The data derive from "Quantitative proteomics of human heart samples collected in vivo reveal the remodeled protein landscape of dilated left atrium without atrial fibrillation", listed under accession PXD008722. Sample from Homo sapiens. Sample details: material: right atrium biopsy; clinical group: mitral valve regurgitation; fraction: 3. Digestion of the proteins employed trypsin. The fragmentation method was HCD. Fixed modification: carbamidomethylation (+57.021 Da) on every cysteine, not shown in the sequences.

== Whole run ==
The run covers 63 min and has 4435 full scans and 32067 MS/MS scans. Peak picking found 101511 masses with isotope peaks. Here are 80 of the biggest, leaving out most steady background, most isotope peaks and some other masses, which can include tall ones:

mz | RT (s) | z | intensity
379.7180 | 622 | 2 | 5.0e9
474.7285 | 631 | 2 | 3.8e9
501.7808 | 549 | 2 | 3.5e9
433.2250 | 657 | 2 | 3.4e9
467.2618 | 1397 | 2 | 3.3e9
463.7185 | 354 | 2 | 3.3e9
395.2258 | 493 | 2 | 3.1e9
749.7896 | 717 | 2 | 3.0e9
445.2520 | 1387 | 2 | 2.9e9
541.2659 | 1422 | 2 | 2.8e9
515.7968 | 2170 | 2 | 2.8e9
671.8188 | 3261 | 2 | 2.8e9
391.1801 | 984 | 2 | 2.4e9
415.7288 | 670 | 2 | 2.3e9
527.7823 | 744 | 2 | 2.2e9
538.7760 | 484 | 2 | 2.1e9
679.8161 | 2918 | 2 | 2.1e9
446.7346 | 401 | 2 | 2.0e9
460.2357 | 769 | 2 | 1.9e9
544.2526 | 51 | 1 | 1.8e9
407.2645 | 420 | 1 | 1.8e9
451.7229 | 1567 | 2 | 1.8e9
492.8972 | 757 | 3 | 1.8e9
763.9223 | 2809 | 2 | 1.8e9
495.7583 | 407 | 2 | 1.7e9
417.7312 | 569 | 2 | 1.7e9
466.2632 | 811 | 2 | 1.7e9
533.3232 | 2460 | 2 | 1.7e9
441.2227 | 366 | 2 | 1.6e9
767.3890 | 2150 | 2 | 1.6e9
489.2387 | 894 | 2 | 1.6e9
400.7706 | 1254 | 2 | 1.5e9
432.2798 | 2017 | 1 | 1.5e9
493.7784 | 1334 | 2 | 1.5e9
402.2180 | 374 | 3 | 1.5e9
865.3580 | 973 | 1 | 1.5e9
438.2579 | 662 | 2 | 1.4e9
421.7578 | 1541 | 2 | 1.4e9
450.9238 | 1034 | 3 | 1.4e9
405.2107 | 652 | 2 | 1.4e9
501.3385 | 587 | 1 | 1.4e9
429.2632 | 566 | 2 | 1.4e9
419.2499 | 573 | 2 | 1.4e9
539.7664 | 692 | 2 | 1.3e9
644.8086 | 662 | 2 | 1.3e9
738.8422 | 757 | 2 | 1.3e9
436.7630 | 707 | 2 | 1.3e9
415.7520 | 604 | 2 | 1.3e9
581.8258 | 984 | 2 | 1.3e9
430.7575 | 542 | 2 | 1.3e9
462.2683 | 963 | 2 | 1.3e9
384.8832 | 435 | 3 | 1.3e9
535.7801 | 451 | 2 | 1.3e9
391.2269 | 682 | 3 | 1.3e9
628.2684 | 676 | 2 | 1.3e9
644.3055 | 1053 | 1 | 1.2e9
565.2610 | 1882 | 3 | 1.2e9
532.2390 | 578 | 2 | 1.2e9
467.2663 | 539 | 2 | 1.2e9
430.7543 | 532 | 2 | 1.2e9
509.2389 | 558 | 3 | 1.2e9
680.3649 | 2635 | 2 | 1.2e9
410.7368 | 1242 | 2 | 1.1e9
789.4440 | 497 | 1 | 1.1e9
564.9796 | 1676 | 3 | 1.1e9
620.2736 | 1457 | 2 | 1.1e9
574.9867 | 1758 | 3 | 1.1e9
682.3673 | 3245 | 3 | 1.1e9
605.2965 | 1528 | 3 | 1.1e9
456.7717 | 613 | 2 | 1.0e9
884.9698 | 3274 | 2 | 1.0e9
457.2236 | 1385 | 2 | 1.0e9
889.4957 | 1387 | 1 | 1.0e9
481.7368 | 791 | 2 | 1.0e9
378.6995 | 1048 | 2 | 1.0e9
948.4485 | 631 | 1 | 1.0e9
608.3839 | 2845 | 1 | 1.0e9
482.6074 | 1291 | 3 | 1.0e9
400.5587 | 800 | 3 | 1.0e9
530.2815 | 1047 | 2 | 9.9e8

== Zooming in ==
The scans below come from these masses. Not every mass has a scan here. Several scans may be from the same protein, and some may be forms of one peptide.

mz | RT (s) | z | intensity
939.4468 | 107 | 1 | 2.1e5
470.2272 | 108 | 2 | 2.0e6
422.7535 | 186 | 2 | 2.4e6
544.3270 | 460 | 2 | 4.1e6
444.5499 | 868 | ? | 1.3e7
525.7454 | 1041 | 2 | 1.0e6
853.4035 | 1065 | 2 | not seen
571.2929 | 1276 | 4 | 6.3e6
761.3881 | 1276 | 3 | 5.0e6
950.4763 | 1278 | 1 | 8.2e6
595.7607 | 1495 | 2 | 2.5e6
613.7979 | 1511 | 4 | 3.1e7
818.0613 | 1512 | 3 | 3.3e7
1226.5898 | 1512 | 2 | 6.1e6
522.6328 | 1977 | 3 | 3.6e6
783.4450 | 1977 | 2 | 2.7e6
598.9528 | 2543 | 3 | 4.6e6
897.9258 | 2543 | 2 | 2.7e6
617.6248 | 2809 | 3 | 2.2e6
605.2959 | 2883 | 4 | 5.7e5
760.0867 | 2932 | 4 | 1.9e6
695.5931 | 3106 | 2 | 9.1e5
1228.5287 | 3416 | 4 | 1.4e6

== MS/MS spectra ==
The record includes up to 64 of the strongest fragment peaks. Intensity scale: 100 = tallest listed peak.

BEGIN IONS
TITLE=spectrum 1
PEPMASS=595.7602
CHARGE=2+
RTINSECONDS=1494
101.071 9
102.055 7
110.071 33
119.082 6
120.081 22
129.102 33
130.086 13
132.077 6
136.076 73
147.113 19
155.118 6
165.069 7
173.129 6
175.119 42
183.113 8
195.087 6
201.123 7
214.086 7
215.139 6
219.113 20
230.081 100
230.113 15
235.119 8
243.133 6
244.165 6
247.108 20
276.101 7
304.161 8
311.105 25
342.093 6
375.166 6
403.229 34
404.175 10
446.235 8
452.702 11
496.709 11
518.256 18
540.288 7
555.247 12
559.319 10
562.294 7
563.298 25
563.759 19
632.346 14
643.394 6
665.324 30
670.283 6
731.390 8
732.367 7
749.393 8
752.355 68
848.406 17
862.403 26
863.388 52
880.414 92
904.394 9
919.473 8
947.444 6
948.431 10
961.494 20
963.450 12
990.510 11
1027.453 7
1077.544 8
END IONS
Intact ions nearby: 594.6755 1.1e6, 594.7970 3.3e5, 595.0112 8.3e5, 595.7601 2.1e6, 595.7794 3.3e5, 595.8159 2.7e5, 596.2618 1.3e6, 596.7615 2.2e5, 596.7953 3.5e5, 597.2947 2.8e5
Proposed sequence: YM(+15.99)QSFDVER (99%)
Protein: Peroxisomal acyl-coenzyme A oxidase 2 (ACOX2, Q99424)
Interpreted peaks: 101.071: Q immonium | 102.055: E immonium | 120.081: F immonium | 136.076: Y immonium | 175.119: y_1 | 247.108: b_2-CH4SO | 276.101: M(+15.99)Q internal | 304.161: y_2 | 311.105: b_2 | 375.166: b_3-CH4SO | 403.229: y_3 | 518.256: y_4 | 563.759: parent-CH4SO(2+) | 665.324: y_5 | 752.355: y_6 | 862.403: y_7-H2O | 863.388: y_7-NH3 | 880.414: y_7 | 963.450: y_8-CH4SO | 1027.453: y_8
Likely also present: LSASTASELSPK (2+), giving 147.113: y_1 | 201.123: b_2 | 244.165: y_2 | 731.390: y_7 | 919.473: y_9 | 990.510: y_10 | 1077.544: y_11

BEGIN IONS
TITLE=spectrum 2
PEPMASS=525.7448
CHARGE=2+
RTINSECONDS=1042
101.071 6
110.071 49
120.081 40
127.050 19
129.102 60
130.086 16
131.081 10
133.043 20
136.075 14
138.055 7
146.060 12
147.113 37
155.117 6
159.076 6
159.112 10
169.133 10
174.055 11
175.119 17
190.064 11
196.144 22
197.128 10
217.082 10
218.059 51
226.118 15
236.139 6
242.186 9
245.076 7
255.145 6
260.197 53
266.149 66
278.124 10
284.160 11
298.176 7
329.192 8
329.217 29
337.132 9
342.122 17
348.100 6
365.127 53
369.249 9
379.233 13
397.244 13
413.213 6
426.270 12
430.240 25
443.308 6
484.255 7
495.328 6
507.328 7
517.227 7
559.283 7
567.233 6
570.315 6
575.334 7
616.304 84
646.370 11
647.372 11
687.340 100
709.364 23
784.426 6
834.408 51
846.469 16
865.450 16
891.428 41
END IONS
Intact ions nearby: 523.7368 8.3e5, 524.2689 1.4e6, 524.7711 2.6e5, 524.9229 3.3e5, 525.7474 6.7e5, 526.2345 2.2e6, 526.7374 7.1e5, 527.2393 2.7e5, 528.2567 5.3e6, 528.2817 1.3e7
Proposed sequence: unknown

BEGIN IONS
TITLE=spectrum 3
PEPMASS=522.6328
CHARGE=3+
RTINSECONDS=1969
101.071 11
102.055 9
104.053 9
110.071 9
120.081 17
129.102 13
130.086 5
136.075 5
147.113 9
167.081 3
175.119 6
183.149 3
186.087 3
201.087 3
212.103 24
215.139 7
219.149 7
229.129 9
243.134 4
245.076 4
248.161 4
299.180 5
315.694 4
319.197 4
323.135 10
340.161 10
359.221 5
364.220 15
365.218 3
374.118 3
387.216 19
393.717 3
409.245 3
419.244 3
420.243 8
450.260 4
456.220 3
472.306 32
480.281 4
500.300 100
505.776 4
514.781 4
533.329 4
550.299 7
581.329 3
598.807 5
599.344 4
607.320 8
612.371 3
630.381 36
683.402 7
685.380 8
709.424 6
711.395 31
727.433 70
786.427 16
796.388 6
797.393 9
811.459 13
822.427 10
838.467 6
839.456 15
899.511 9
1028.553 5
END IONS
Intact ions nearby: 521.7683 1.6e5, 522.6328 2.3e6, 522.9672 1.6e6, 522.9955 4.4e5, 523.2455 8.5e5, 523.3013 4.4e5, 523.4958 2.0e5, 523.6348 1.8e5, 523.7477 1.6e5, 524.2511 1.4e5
Proposed sequence: RMVIPNQPPLTATK (99%)
Protein: Lipoma-preferred partner (LPP, Q93052)
Interpreted peaks: 101.071: Q immonium | 104.053: M immonium | 129.102: y_1-H2O | 130.086: y_1-NH3 | 147.113: y_1 | 212.103: PN internal | 215.139: LT internal | 248.161: y_2 | 299.180: b_5(2+) | 315.694: y_6(2+) | 319.197: y_3 | 340.161: PNQ internal | 359.221: a_3 | 364.220: y_7(2+) | 387.216: b_3 | 409.245: PPLT internal | 419.244: y_8-H2O(2+) | 420.243: y_4 | 472.306: a_4 | 480.281: PPLTA internal | 500.300: b_4 | 533.329: y_5 | 581.329: y_11-H2O(2+) | 612.371: y_6-H2O | 630.381: y_6 | 683.402: a_6 | 709.424: y_7-H2O | 711.395: b_6 | 727.433: y_7 | 811.459: a_7 | 822.427: b_7-NH3 | 838.467: y_8-NH3 | 839.456: b_7

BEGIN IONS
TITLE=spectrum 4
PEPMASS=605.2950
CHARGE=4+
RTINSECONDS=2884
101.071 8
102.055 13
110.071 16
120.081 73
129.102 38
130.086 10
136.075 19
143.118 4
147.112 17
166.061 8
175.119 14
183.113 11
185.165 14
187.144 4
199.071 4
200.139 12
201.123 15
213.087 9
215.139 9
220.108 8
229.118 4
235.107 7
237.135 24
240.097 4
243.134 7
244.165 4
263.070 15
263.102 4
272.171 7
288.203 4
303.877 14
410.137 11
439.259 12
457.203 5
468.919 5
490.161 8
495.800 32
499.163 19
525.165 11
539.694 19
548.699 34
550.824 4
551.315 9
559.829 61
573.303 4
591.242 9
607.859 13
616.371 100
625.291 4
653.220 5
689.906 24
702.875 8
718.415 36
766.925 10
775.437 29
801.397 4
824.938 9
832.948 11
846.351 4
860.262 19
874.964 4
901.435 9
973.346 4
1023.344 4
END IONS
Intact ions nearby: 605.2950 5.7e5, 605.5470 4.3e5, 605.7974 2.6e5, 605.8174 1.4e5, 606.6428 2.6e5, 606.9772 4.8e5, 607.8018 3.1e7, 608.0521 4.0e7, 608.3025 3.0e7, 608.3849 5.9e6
Proposed sequence: M(+15.99)DFDQTDNGFLQLNHVRVPR (99%)
Protein: Peroxisomal acyl-coenzyme A oxidase 2 (ACOX2, Q99424)
Interpreted peaks: 101.071: Q immonium | 110.071: H immonium | 120.081: F immonium | 175.119: y_1 | 199.071: b_2-CH4SO | 235.107: DF-CO internal | 237.135: HV internal | 263.070: b_2 | 263.102: DF internal | 272.171: y_2 | 410.137: b_3 | 439.259: y_7(2+) | 495.800: y_8(2+) | 525.165: b_4 | 551.315: y_9-NH3(2+) | 559.829: y_9(2+) | 607.859: y_10-NH3(2+) | 616.371: y_10(2+) | 653.220: b_5 | 689.906: y_11(2+) | 718.415: y_12(2+) | 766.925: y_13-NH3(2+) | 775.437: y_13(2+) | 832.948: y_14(2+) | 874.964: y_15-NH3(2+)

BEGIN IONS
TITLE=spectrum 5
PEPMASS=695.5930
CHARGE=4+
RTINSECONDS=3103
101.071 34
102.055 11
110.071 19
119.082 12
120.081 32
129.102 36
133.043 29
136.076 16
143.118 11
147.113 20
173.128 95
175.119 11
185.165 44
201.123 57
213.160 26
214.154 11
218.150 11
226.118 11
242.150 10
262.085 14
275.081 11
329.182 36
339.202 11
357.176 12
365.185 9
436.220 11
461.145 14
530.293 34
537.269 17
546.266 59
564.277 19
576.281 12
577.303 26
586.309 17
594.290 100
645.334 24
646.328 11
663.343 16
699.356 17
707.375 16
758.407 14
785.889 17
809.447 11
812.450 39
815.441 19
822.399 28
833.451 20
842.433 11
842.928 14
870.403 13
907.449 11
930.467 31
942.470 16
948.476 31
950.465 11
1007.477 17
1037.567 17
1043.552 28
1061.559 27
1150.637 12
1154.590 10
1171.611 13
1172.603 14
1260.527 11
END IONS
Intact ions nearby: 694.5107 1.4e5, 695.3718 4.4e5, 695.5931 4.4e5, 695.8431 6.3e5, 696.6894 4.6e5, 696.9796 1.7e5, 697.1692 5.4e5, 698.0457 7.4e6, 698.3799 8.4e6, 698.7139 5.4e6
Proposed sequence: VLEDNKLPGAICSLTCGGADIGTAM(+15.99)AK picked at isotope +1 (99%)
Protein: Alpha-aminoadipic semialdehyde dehydrogenase (ALDH7A1, P49419)
Interpreted peaks: 102.055: E immonium | 129.102: y_1-H2O | 133.043: C(cam) immonium | 147.113: y_1 | 185.165: a_2 | 201.123: y_2-NH3 | 213.160: b_2 | 218.150: y_2 | 226.118: PGA internal | 242.150: GAI internal | 275.081: CGG internal | 339.202: LPGA internal | 357.176: GADI internal | 365.185: y_3 | 436.220: y_4 | 530.293: y_6-CH4SO | 537.269: y_5 | 576.281: y_6-H2O | 594.290: y_6 | 707.375: y_7 | 758.407: y_8-CH4SO | 812.450: b_7 | 822.399: y_8 | 950.465: y_10 | 1007.477: y_11 | 1037.567: b_10 | 1150.637: b_11

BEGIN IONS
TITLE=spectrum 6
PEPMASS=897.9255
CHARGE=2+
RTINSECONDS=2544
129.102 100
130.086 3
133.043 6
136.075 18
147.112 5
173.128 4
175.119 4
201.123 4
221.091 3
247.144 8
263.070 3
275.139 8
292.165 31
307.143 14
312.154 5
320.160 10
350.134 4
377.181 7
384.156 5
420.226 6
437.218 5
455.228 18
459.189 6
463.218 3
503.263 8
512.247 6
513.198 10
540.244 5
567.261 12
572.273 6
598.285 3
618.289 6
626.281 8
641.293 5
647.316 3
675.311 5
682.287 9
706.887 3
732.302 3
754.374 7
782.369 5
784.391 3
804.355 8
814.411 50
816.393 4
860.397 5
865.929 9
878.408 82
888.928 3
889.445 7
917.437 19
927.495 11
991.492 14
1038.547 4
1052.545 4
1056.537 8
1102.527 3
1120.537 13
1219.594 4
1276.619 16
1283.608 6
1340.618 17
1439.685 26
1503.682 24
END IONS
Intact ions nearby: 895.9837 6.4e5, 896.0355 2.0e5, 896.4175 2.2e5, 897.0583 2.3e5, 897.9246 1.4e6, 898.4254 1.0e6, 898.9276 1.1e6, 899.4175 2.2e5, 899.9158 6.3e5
Proposed sequence: YKYGYEIPVDM(+15.99)LCK (99%)
Protein: Proteasome subunit alpha type-6 (PSMA6, P60900)
Interpreted peaks: 129.102: y_1-H2O | 130.086: y_1-NH3 | 133.043: C(cam) immonium | 136.075: Y immonium | 147.112: y_1 | 221.091: YG internal | 263.070: DM(+15.99) internal | 275.139: b_2-NH3 | 292.165: b_2 | 307.143: y_2 | 312.154: PVD internal | 350.134: GYE internal | 384.156: YGY internal | 420.226: y_3 | 437.218: b_3-H2O | 455.228: b_3 | 459.189: PVDM(+15.99) internal | 463.218: GYEI internal | 503.263: y_4-CH4SO | 512.247: b_4 | 513.198: YGYE internal | 567.261: y_4 | 572.273: PVDM(+15.99)L internal | 618.289: y_5-CH4SO | 647.316: a_5 | 675.311: b_5 | 682.287: y_5 | 732.302: PVDM(+15.99)LC internal | 784.391: y_13-CH4SO(2+) | 804.355: b_6 | 814.411: y_7-CH4SO | 816.393: y_13(2+) | 860.397: y_7-H2O | 865.929: parent-CH4SO(2+) | 878.408: y_7 | 889.445: a_7 | 917.437: b_7 | 927.495: y_8-CH4SO | 991.492: y_8 | 1056.537: y_9-CH4SO | 1102.527: y_9-H2O | 1120.537: y_9 | 1219.594: y_10-CH4SO | 1276.619: y_11-CH4SO | 1283.608: y_10 | 1340.618: y_11 | 1439.685: y_12-CH4SO | 1503.682: y_12

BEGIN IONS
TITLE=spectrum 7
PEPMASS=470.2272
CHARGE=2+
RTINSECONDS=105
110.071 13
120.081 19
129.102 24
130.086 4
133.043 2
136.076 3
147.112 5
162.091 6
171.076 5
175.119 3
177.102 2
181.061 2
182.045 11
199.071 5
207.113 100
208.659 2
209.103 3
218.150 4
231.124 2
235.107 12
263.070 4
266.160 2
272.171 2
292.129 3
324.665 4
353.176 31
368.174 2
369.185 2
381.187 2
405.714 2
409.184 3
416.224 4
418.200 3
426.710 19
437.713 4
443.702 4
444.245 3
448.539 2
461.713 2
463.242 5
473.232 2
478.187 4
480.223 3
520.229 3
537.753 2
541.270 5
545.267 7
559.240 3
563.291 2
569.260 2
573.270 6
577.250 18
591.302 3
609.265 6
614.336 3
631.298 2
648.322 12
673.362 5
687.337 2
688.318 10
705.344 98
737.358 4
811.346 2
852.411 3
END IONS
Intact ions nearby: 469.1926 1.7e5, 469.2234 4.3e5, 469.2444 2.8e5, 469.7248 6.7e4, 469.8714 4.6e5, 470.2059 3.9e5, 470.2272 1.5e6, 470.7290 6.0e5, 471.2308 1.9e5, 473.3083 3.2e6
Proposed sequence: SFGGQCRK (99%)
Protein: Complement component C7 (C7, P10643)
Interpreted peaks: 120.081: F immonium | 129.102: y_1-H2O | 130.086: y_1-NH3 | 133.043: C(cam) immonium | 147.112: y_1 | 207.113: a_2 | 235.107: b_2 | 292.129: b_3 | 324.665: y_5(2+) | 353.176: y_6(2+) | 418.200: y_7-NH3(2+) | 426.710: y_7(2+) | 461.713: parent-NH3(2+) | 463.242: y_3 | 591.302: y_4 | 631.298: y_5-NH3 | 648.322: y_5 | 688.318: y_6-NH3 | 705.344: y_6 | 852.411: y_7

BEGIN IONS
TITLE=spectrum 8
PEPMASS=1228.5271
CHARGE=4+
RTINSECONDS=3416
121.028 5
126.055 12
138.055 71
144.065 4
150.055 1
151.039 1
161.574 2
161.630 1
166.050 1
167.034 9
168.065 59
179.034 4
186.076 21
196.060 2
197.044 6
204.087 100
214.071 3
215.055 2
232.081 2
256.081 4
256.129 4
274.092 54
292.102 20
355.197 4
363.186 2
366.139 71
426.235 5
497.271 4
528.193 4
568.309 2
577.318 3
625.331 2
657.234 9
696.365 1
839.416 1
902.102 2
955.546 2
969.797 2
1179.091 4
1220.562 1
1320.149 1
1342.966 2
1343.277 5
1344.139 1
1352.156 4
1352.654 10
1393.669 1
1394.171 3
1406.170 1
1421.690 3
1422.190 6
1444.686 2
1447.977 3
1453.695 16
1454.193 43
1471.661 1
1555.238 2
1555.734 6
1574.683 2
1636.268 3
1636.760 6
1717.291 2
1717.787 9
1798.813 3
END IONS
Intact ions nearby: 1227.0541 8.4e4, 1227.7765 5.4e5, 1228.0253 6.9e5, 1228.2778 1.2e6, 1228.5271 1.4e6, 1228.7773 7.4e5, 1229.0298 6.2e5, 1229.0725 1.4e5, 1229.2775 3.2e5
Proposed sequence: no confident match

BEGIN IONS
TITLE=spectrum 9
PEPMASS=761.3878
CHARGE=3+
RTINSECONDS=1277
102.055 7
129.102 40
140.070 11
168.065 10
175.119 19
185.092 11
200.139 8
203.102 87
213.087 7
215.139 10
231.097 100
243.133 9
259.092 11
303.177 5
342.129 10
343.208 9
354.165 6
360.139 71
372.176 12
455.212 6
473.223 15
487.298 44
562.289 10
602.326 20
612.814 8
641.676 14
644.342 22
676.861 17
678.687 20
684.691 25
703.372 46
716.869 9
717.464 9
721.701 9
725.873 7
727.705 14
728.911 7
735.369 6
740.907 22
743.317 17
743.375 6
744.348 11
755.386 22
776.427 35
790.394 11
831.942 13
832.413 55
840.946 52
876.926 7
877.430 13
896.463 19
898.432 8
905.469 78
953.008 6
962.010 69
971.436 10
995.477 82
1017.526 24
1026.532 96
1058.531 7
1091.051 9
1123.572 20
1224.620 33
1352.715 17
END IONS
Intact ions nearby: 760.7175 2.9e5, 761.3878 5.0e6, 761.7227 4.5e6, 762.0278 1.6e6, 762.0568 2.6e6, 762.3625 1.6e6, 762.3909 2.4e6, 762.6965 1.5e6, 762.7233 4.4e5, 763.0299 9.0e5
Proposed sequence: ANTEVAQWRTKYETDAIQR picked at isotope +2 (98%)
Protein: Myosin-2 (MYH2, Q9UKX2)
Interpreted peaks: 102.055: E immonium | 175.119: y_1 | 303.177: y_2 | 487.298: y_4 | 562.289: y_9(2+) | 602.326: y_5 | 612.814: y_10(2+) | 703.372: y_6 | 832.413: y_7 | 995.477: y_8 | 1123.572: y_9 | 1224.620: y_10

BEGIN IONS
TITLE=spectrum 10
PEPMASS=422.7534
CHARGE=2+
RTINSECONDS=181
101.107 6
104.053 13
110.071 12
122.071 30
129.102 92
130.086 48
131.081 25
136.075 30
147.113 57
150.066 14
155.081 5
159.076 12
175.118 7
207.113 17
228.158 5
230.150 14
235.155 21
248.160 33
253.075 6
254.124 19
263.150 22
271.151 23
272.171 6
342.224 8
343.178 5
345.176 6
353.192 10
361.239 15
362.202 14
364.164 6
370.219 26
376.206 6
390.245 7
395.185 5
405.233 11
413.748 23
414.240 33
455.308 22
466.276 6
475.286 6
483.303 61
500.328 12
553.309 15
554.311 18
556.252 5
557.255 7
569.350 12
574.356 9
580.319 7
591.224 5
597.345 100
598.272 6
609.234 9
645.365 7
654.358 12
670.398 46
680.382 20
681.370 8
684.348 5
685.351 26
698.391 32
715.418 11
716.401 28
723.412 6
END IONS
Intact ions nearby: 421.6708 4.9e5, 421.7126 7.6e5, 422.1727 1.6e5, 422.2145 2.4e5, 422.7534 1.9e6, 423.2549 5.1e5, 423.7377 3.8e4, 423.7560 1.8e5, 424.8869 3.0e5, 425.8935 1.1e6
Proposed sequence: NRVINTK (99%)
Protein: Complement component C7 (C7, P10643)
Interpreted peaks: 101.107: K immonium | 129.102: y_1-H2O | 130.086: y_1-NH3 | 147.113: y_1 | 230.150: y_2-H2O | 248.160: y_2 | 254.124: b_2-NH3 | 271.151: b_2 | 342.224: a_3 | 345.176: y_3-NH3 | 353.192: b_3-NH3 | 362.202: y_3 | 370.219: b_3 | 413.748: parent-H2O(2+) | 414.240: parent-NH3(2+) | 455.308: a_4 | 466.276: b_4-NH3 | 475.286: y_4 | 483.303: b_4 | 569.350: a_5 | 574.356: y_5 | 580.319: b_5-NH3 | 597.345: b_5 | 670.398: a_6 | 680.382: b_6-H2O | 681.370: b_6-NH3 | 698.391: b_6

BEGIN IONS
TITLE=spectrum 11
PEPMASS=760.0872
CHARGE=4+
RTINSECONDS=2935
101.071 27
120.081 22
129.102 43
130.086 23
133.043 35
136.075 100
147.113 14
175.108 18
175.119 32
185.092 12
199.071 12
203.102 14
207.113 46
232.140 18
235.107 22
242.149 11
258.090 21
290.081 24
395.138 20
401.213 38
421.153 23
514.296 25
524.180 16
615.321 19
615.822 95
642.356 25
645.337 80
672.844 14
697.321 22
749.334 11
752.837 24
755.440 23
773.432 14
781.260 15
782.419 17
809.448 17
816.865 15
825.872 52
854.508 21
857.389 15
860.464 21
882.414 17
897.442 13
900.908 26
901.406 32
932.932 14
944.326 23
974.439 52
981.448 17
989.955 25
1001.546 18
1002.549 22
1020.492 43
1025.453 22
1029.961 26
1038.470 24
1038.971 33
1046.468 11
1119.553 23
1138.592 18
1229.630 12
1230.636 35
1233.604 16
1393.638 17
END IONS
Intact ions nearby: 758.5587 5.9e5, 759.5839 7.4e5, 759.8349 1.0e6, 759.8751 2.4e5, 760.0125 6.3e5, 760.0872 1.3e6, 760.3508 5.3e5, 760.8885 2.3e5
Proposed sequence: AYCEPCYINTLEQCNVCSKPIMER picked at isotope +2 (99%)
Protein: Lipoma-preferred partner (LPP, Q93052)
Interpreted peaks: 101.071: Q immonium | 133.043: C(cam) immonium | 136.075: Y immonium | 175.119: y_1 | 207.113: a_2 | 235.107: b_2 | 258.090: PC internal | 290.081: CE internal | 395.138: b_3 | 421.153: PCY internal | 524.180: b_4 | 645.337: y_5 | 697.321: y_11(2+) | 752.837: y_12-NH3(2+) | 773.432: y_6 | 781.260: b_6 | 816.865: y_13-H2O(2+) | 825.872: y_13(2+) | 860.464: y_7 | 882.414: y_14(2+) | 932.932: y_15(2+) | 944.326: b_7 | 981.448: y_16-NH3(2+) | 989.955: y_16(2+) | 1020.492: y_8 | 1119.553: y_9 | 1233.604: y_10 | 1393.638: y_11

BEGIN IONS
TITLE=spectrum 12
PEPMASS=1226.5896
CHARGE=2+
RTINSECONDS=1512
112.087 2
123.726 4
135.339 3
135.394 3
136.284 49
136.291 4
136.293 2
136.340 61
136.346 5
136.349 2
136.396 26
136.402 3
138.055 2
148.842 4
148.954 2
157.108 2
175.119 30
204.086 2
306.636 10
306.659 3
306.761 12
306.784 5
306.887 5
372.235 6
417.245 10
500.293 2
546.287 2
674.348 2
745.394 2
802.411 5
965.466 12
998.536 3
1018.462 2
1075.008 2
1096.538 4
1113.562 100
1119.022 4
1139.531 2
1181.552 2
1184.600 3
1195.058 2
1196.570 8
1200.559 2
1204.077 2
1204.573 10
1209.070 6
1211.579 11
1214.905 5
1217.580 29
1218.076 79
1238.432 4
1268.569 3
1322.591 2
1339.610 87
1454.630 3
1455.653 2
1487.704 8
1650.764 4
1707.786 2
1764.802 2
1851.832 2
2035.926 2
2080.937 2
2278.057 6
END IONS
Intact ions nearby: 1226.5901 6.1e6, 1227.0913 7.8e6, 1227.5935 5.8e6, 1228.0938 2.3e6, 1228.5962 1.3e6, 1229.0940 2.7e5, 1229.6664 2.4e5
Proposed sequence: SKRQTSGGPVDASSEYQQELER (99%)
Protein: ATP synthase peripheral stalk subunit F6, mitochondrial (ATP5PF, P18859)
Interpreted peaks: 112.087: R-NH3 immonium | 157.108: y_1-H2O | 175.119: y_1 | 372.235: b_3 | 417.245: y_3 | 500.293: b_4 | 546.287: y_4 | 674.348: y_5 | 745.394: b_7 | 802.411: b_8 | 965.466: y_7 | 998.536: b_10 | 1018.462: b_19(2+) | 1075.008: b_20(2+) | 1096.538: b_11-NH3 | 1113.562: b_11 | 1119.022: y_20(2+) | 1139.531: b_21(2+) | 1181.552: y_9 | 1184.600: b_12 | 1217.580: parent-H2O(2+) | 1218.076: parent-NH3(2+) | 1268.569: y_10 | 1322.591: y_11-NH3 | 1339.610: y_11 | 1454.630: y_12 | 1487.704: b_15 | 1650.764: b_16 | 1707.786: y_15 | 1764.802: y_16 | 1851.832: y_17 | 2035.926: b_19 | 2080.937: y_19 | 2278.057: b_21

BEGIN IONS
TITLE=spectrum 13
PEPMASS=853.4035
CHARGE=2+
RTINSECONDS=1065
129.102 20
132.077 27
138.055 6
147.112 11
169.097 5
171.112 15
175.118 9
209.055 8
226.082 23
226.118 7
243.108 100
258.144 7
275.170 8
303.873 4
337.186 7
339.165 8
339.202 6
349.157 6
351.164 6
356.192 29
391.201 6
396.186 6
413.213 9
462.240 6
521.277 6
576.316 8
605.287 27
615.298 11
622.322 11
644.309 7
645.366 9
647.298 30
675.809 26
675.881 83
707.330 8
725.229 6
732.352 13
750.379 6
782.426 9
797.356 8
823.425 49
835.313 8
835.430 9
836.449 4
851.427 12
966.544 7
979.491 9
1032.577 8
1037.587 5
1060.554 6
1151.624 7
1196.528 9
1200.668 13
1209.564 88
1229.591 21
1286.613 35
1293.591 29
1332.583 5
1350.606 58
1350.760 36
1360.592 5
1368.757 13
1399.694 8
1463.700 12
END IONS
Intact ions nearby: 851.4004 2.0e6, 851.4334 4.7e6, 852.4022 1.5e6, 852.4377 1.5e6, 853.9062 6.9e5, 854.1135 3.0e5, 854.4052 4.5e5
Proposed sequence: NQIGPGCQTQTM(+15.99)VQK (99%)
Protein: Pleckstrin homology-like domain family B member 1 (PHLDB1, Q86UU1)
Interpreted peaks: 129.102: y_1-H2O | 147.112: y_1 | 171.112: IG internal | 226.082: b_2-NH3 | 243.108: b_2 | 258.144: y_2-NH3 | 275.170: y_2 | 339.165: b_3-NH3 | 356.192: b_3 | 396.186: b_4-NH3 | 413.213: b_4 | 521.277: y_4 | 615.298: y_11-CH4SO(2+) | 622.322: y_5 | 647.298: y_11(2+) | 675.809: y_12(2+) | 732.352: y_13(2+) | 750.379: y_6 | 851.427: y_7 | 979.491: y_8 | 1196.528: y_10 | 1229.591: y_11-CH4SO | 1286.613: y_12-CH4SO | 1293.591: y_11 | 1350.606: y_12 | 1399.694: y_13-CH4SO | 1463.700: y_13

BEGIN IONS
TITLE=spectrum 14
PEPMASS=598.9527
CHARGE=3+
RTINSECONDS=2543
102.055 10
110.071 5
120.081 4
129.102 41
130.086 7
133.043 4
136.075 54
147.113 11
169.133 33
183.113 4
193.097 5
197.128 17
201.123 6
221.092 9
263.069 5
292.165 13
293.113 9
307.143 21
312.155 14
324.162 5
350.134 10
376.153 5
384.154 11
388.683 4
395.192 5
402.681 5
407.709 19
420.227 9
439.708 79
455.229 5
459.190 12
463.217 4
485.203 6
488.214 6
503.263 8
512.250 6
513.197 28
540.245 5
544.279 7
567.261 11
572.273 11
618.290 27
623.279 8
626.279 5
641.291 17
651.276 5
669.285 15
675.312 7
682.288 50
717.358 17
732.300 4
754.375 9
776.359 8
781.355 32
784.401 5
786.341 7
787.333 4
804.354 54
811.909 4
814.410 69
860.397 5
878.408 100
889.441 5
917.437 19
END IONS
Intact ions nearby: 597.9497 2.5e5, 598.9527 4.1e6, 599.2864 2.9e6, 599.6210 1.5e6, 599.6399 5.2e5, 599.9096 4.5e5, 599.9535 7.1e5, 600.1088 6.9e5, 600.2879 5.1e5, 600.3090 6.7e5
Same neutral mass as scan 6, at another charge and at about the same time. Recurring here: that scan's b_6, b_7, y_1, y_2, y_3, y_4, y_5 and y_7.
Proposed sequence: YKYGYEIPVDM(+15.99)LCK (99%)
Protein: Proteasome subunit alpha type-6 (PSMA6, P60900)
Interpreted peaks: 102.055: E immonium | 129.102: y_1-H2O | 130.086: y_1-NH3 | 133.043: C(cam) immonium | 136.075: Y immonium | 147.113: y_1 | 169.133: PV-CO internal | 193.097: YG-CO internal | 197.128: PV internal | 221.092: YG internal | 263.069: DM(+15.99) internal | 292.165: b_2 | 293.113: YE internal | 307.143: y_2 | 312.155: PVD internal | 350.134: GYE internal | 376.153: DM(+15.99)L internal | 384.154: YGY internal | 402.681: b_6(2+) | 407.709: y_7-CH4SO(2+) | 420.227: y_3 | 439.708: y_7(2+) | 455.229: b_3 | 459.190: PVDM(+15.99) internal | 463.217: GYEI internal | 503.263: y_4-CH4SO | 512.250: b_4 | 513.197: YGYE internal | 567.261: y_4 | 572.273: PVDM(+15.99)L internal | 618.290: y_5-CH4SO | 675.312: b_5 | 682.288: y_5 | 717.358: y_6-CH4SO | 732.300: PVDM(+15.99)LC internal | 776.359: a_6 | 781.355: y_6 | 786.341: b_6-H2O | 787.333: b_6-NH3 | 804.354: b_6 | 814.410: y_7-CH4SO | 860.397: y_7-H2O | 878.408: y_7 | 889.441: a_7 | 917.437: b_7

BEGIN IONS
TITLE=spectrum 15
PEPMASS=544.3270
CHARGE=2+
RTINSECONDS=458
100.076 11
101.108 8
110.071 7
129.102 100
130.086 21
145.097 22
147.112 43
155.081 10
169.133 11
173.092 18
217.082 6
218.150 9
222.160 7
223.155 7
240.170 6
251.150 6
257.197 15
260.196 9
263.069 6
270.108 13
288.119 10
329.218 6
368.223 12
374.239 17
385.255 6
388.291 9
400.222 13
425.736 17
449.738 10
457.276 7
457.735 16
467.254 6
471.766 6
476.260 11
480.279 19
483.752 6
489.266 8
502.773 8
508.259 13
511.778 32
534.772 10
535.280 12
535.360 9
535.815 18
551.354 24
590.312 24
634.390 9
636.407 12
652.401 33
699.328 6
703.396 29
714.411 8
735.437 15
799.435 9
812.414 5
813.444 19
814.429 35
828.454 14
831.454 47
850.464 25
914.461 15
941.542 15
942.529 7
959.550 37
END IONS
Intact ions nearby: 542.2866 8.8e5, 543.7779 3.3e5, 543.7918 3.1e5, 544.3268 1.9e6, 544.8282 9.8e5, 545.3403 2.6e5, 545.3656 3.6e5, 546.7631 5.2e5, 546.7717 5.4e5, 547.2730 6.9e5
Proposed sequence: KKQLTDNLK (99%)
Protein: CD109 antigen (CD109, Q6YHK3)
Interpreted peaks: 101.108: a_1 | 129.102: y_1-H2O | 130.086: y_1-NH3 | 147.112: y_1 | 217.082: TD internal | 240.170: b_2-NH3 | 257.197: b_2 | 260.196: y_2 | 374.239: y_3 | 385.255: b_3 | 471.766: y_8-NH3(2+) | 480.279: y_8(2+) | 489.266: y_4 | 535.815: parent-NH3(2+) | 590.312: y_5 | 703.396: y_6 | 714.411: b_6 | 813.444: y_7-H2O | 814.429: y_7-NH3 | 828.454: b_7 | 831.454: y_7 | 941.542: b_8 | 942.529: y_8-NH3 | 959.550: y_8

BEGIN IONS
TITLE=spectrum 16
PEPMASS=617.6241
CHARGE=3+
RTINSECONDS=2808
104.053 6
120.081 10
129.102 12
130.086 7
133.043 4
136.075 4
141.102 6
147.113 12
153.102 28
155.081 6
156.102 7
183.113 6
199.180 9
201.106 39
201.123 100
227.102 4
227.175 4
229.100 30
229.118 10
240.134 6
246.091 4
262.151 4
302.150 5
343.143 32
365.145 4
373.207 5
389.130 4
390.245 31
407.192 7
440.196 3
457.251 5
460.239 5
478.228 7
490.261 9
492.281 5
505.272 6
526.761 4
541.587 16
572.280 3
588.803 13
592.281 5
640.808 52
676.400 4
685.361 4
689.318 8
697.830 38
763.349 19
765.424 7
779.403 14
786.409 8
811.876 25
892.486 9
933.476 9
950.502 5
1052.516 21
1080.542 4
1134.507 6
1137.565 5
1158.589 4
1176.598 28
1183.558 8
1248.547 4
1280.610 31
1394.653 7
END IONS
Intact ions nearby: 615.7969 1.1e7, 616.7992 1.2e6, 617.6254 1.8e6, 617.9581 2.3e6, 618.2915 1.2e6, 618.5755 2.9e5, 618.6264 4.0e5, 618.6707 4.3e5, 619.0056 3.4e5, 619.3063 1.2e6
Proposed sequence: DIPMNPMCIYRSPEK (99%)
Protein: Antithrombin-III (SERPINC1, P01008)
Interpreted peaks: 104.053: M immonium | 129.102: y_1-H2O | 130.086: y_1-NH3 | 133.043: C(cam) immonium | 136.075: Y immonium | 147.113: y_1 | 201.106: PM-CO internal | 201.123: a_2 | 227.102: PE internal | 229.100: PM internal | 229.118: b_2 | 246.091: MN internal | 343.143: PMN internal | 373.207: y_3 | 389.130: PMC internal | 440.196: PMNP internal | 460.239: y_4 | 526.761: y_8(2+) | 541.587: y_13(3+) | 592.281: y_9(2+) | 640.808: y_10(2+) | 689.318: y_11-NH3(2+) | 697.830: y_11(2+) | 763.349: y_12(2+) | 779.403: y_6 | 811.876: y_13(2+) | 892.486: y_7 | 1052.516: y_8 | 1183.558: y_9 | 1280.610: y_10 | 1394.653: y_11

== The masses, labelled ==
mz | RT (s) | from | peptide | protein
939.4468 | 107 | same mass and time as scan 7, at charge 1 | SFGGQCRK | C7
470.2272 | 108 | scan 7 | SFGGQCRK | C7
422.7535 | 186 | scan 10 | NRVINTK | C7
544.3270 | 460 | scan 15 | KKQLTDNLK | CD109
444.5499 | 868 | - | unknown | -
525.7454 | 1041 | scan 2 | unknown | -
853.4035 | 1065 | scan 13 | NQIGPGCQTQTM(+15.99)VQK | PHLDB1
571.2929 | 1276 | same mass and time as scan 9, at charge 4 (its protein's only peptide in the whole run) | ANTEVAQWRTKYETDAIQR picked at isotope +2 | MYH2 (rests on one peptide)
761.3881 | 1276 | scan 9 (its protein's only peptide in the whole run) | ANTEVAQWRTKYETDAIQR picked at isotope +2 | MYH2 (rests on one peptide)
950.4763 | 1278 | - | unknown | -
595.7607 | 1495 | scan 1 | YM(+15.99)QSFDVER | ACOX2
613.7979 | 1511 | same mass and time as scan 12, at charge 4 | SKRQTSGGPVDASSEYQQELER | ATP5PF
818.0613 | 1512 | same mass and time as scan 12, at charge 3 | SKRQTSGGPVDASSEYQQELER | ATP5PF
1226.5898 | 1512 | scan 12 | SKRQTSGGPVDASSEYQQELER | ATP5PF
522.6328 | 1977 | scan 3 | RMVIPNQPPLTATK | LPP
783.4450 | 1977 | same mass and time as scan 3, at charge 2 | RMVIPNQPPLTATK | LPP
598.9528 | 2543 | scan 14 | YKYGYEIPVDM(+15.99)LCK | PSMA6
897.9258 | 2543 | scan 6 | YKYGYEIPVDM(+15.99)LCK | PSMA6
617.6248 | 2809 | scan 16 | DIPMNPMCIYRSPEK | SERPINC1
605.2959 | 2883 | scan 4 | M(+15.99)DFDQTDNGFLQLNHVRVPR | ACOX2
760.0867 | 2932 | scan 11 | AYCEPCYINTLEQCNVCSKPIMER picked at isotope +2 | LPP
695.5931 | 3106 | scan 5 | VLEDNKLPGAICSLTCGGADIGTAM(+15.99)AK picked at isotope +1 | ALDH7A1
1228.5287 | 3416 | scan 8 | unknown | -

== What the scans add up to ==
- Scans 1 and 4: 2 peptides of Peroxisomal acyl-coenzyme A oxidase 2 (ACOX2, Q99424). These scans cover residues 27-35 and 245-264 of its 681 residues.
- Scans 3 and 11: 2 peptides of Lipoma-preferred partner (LPP, Q93052). These scans cover residues 163-176 and 463-486 of its 612 residues.
- Scans 7 and 10: 2 peptides of Complement component C7 (C7, P10643). These scans cover residues 153-167 of its 843 residues.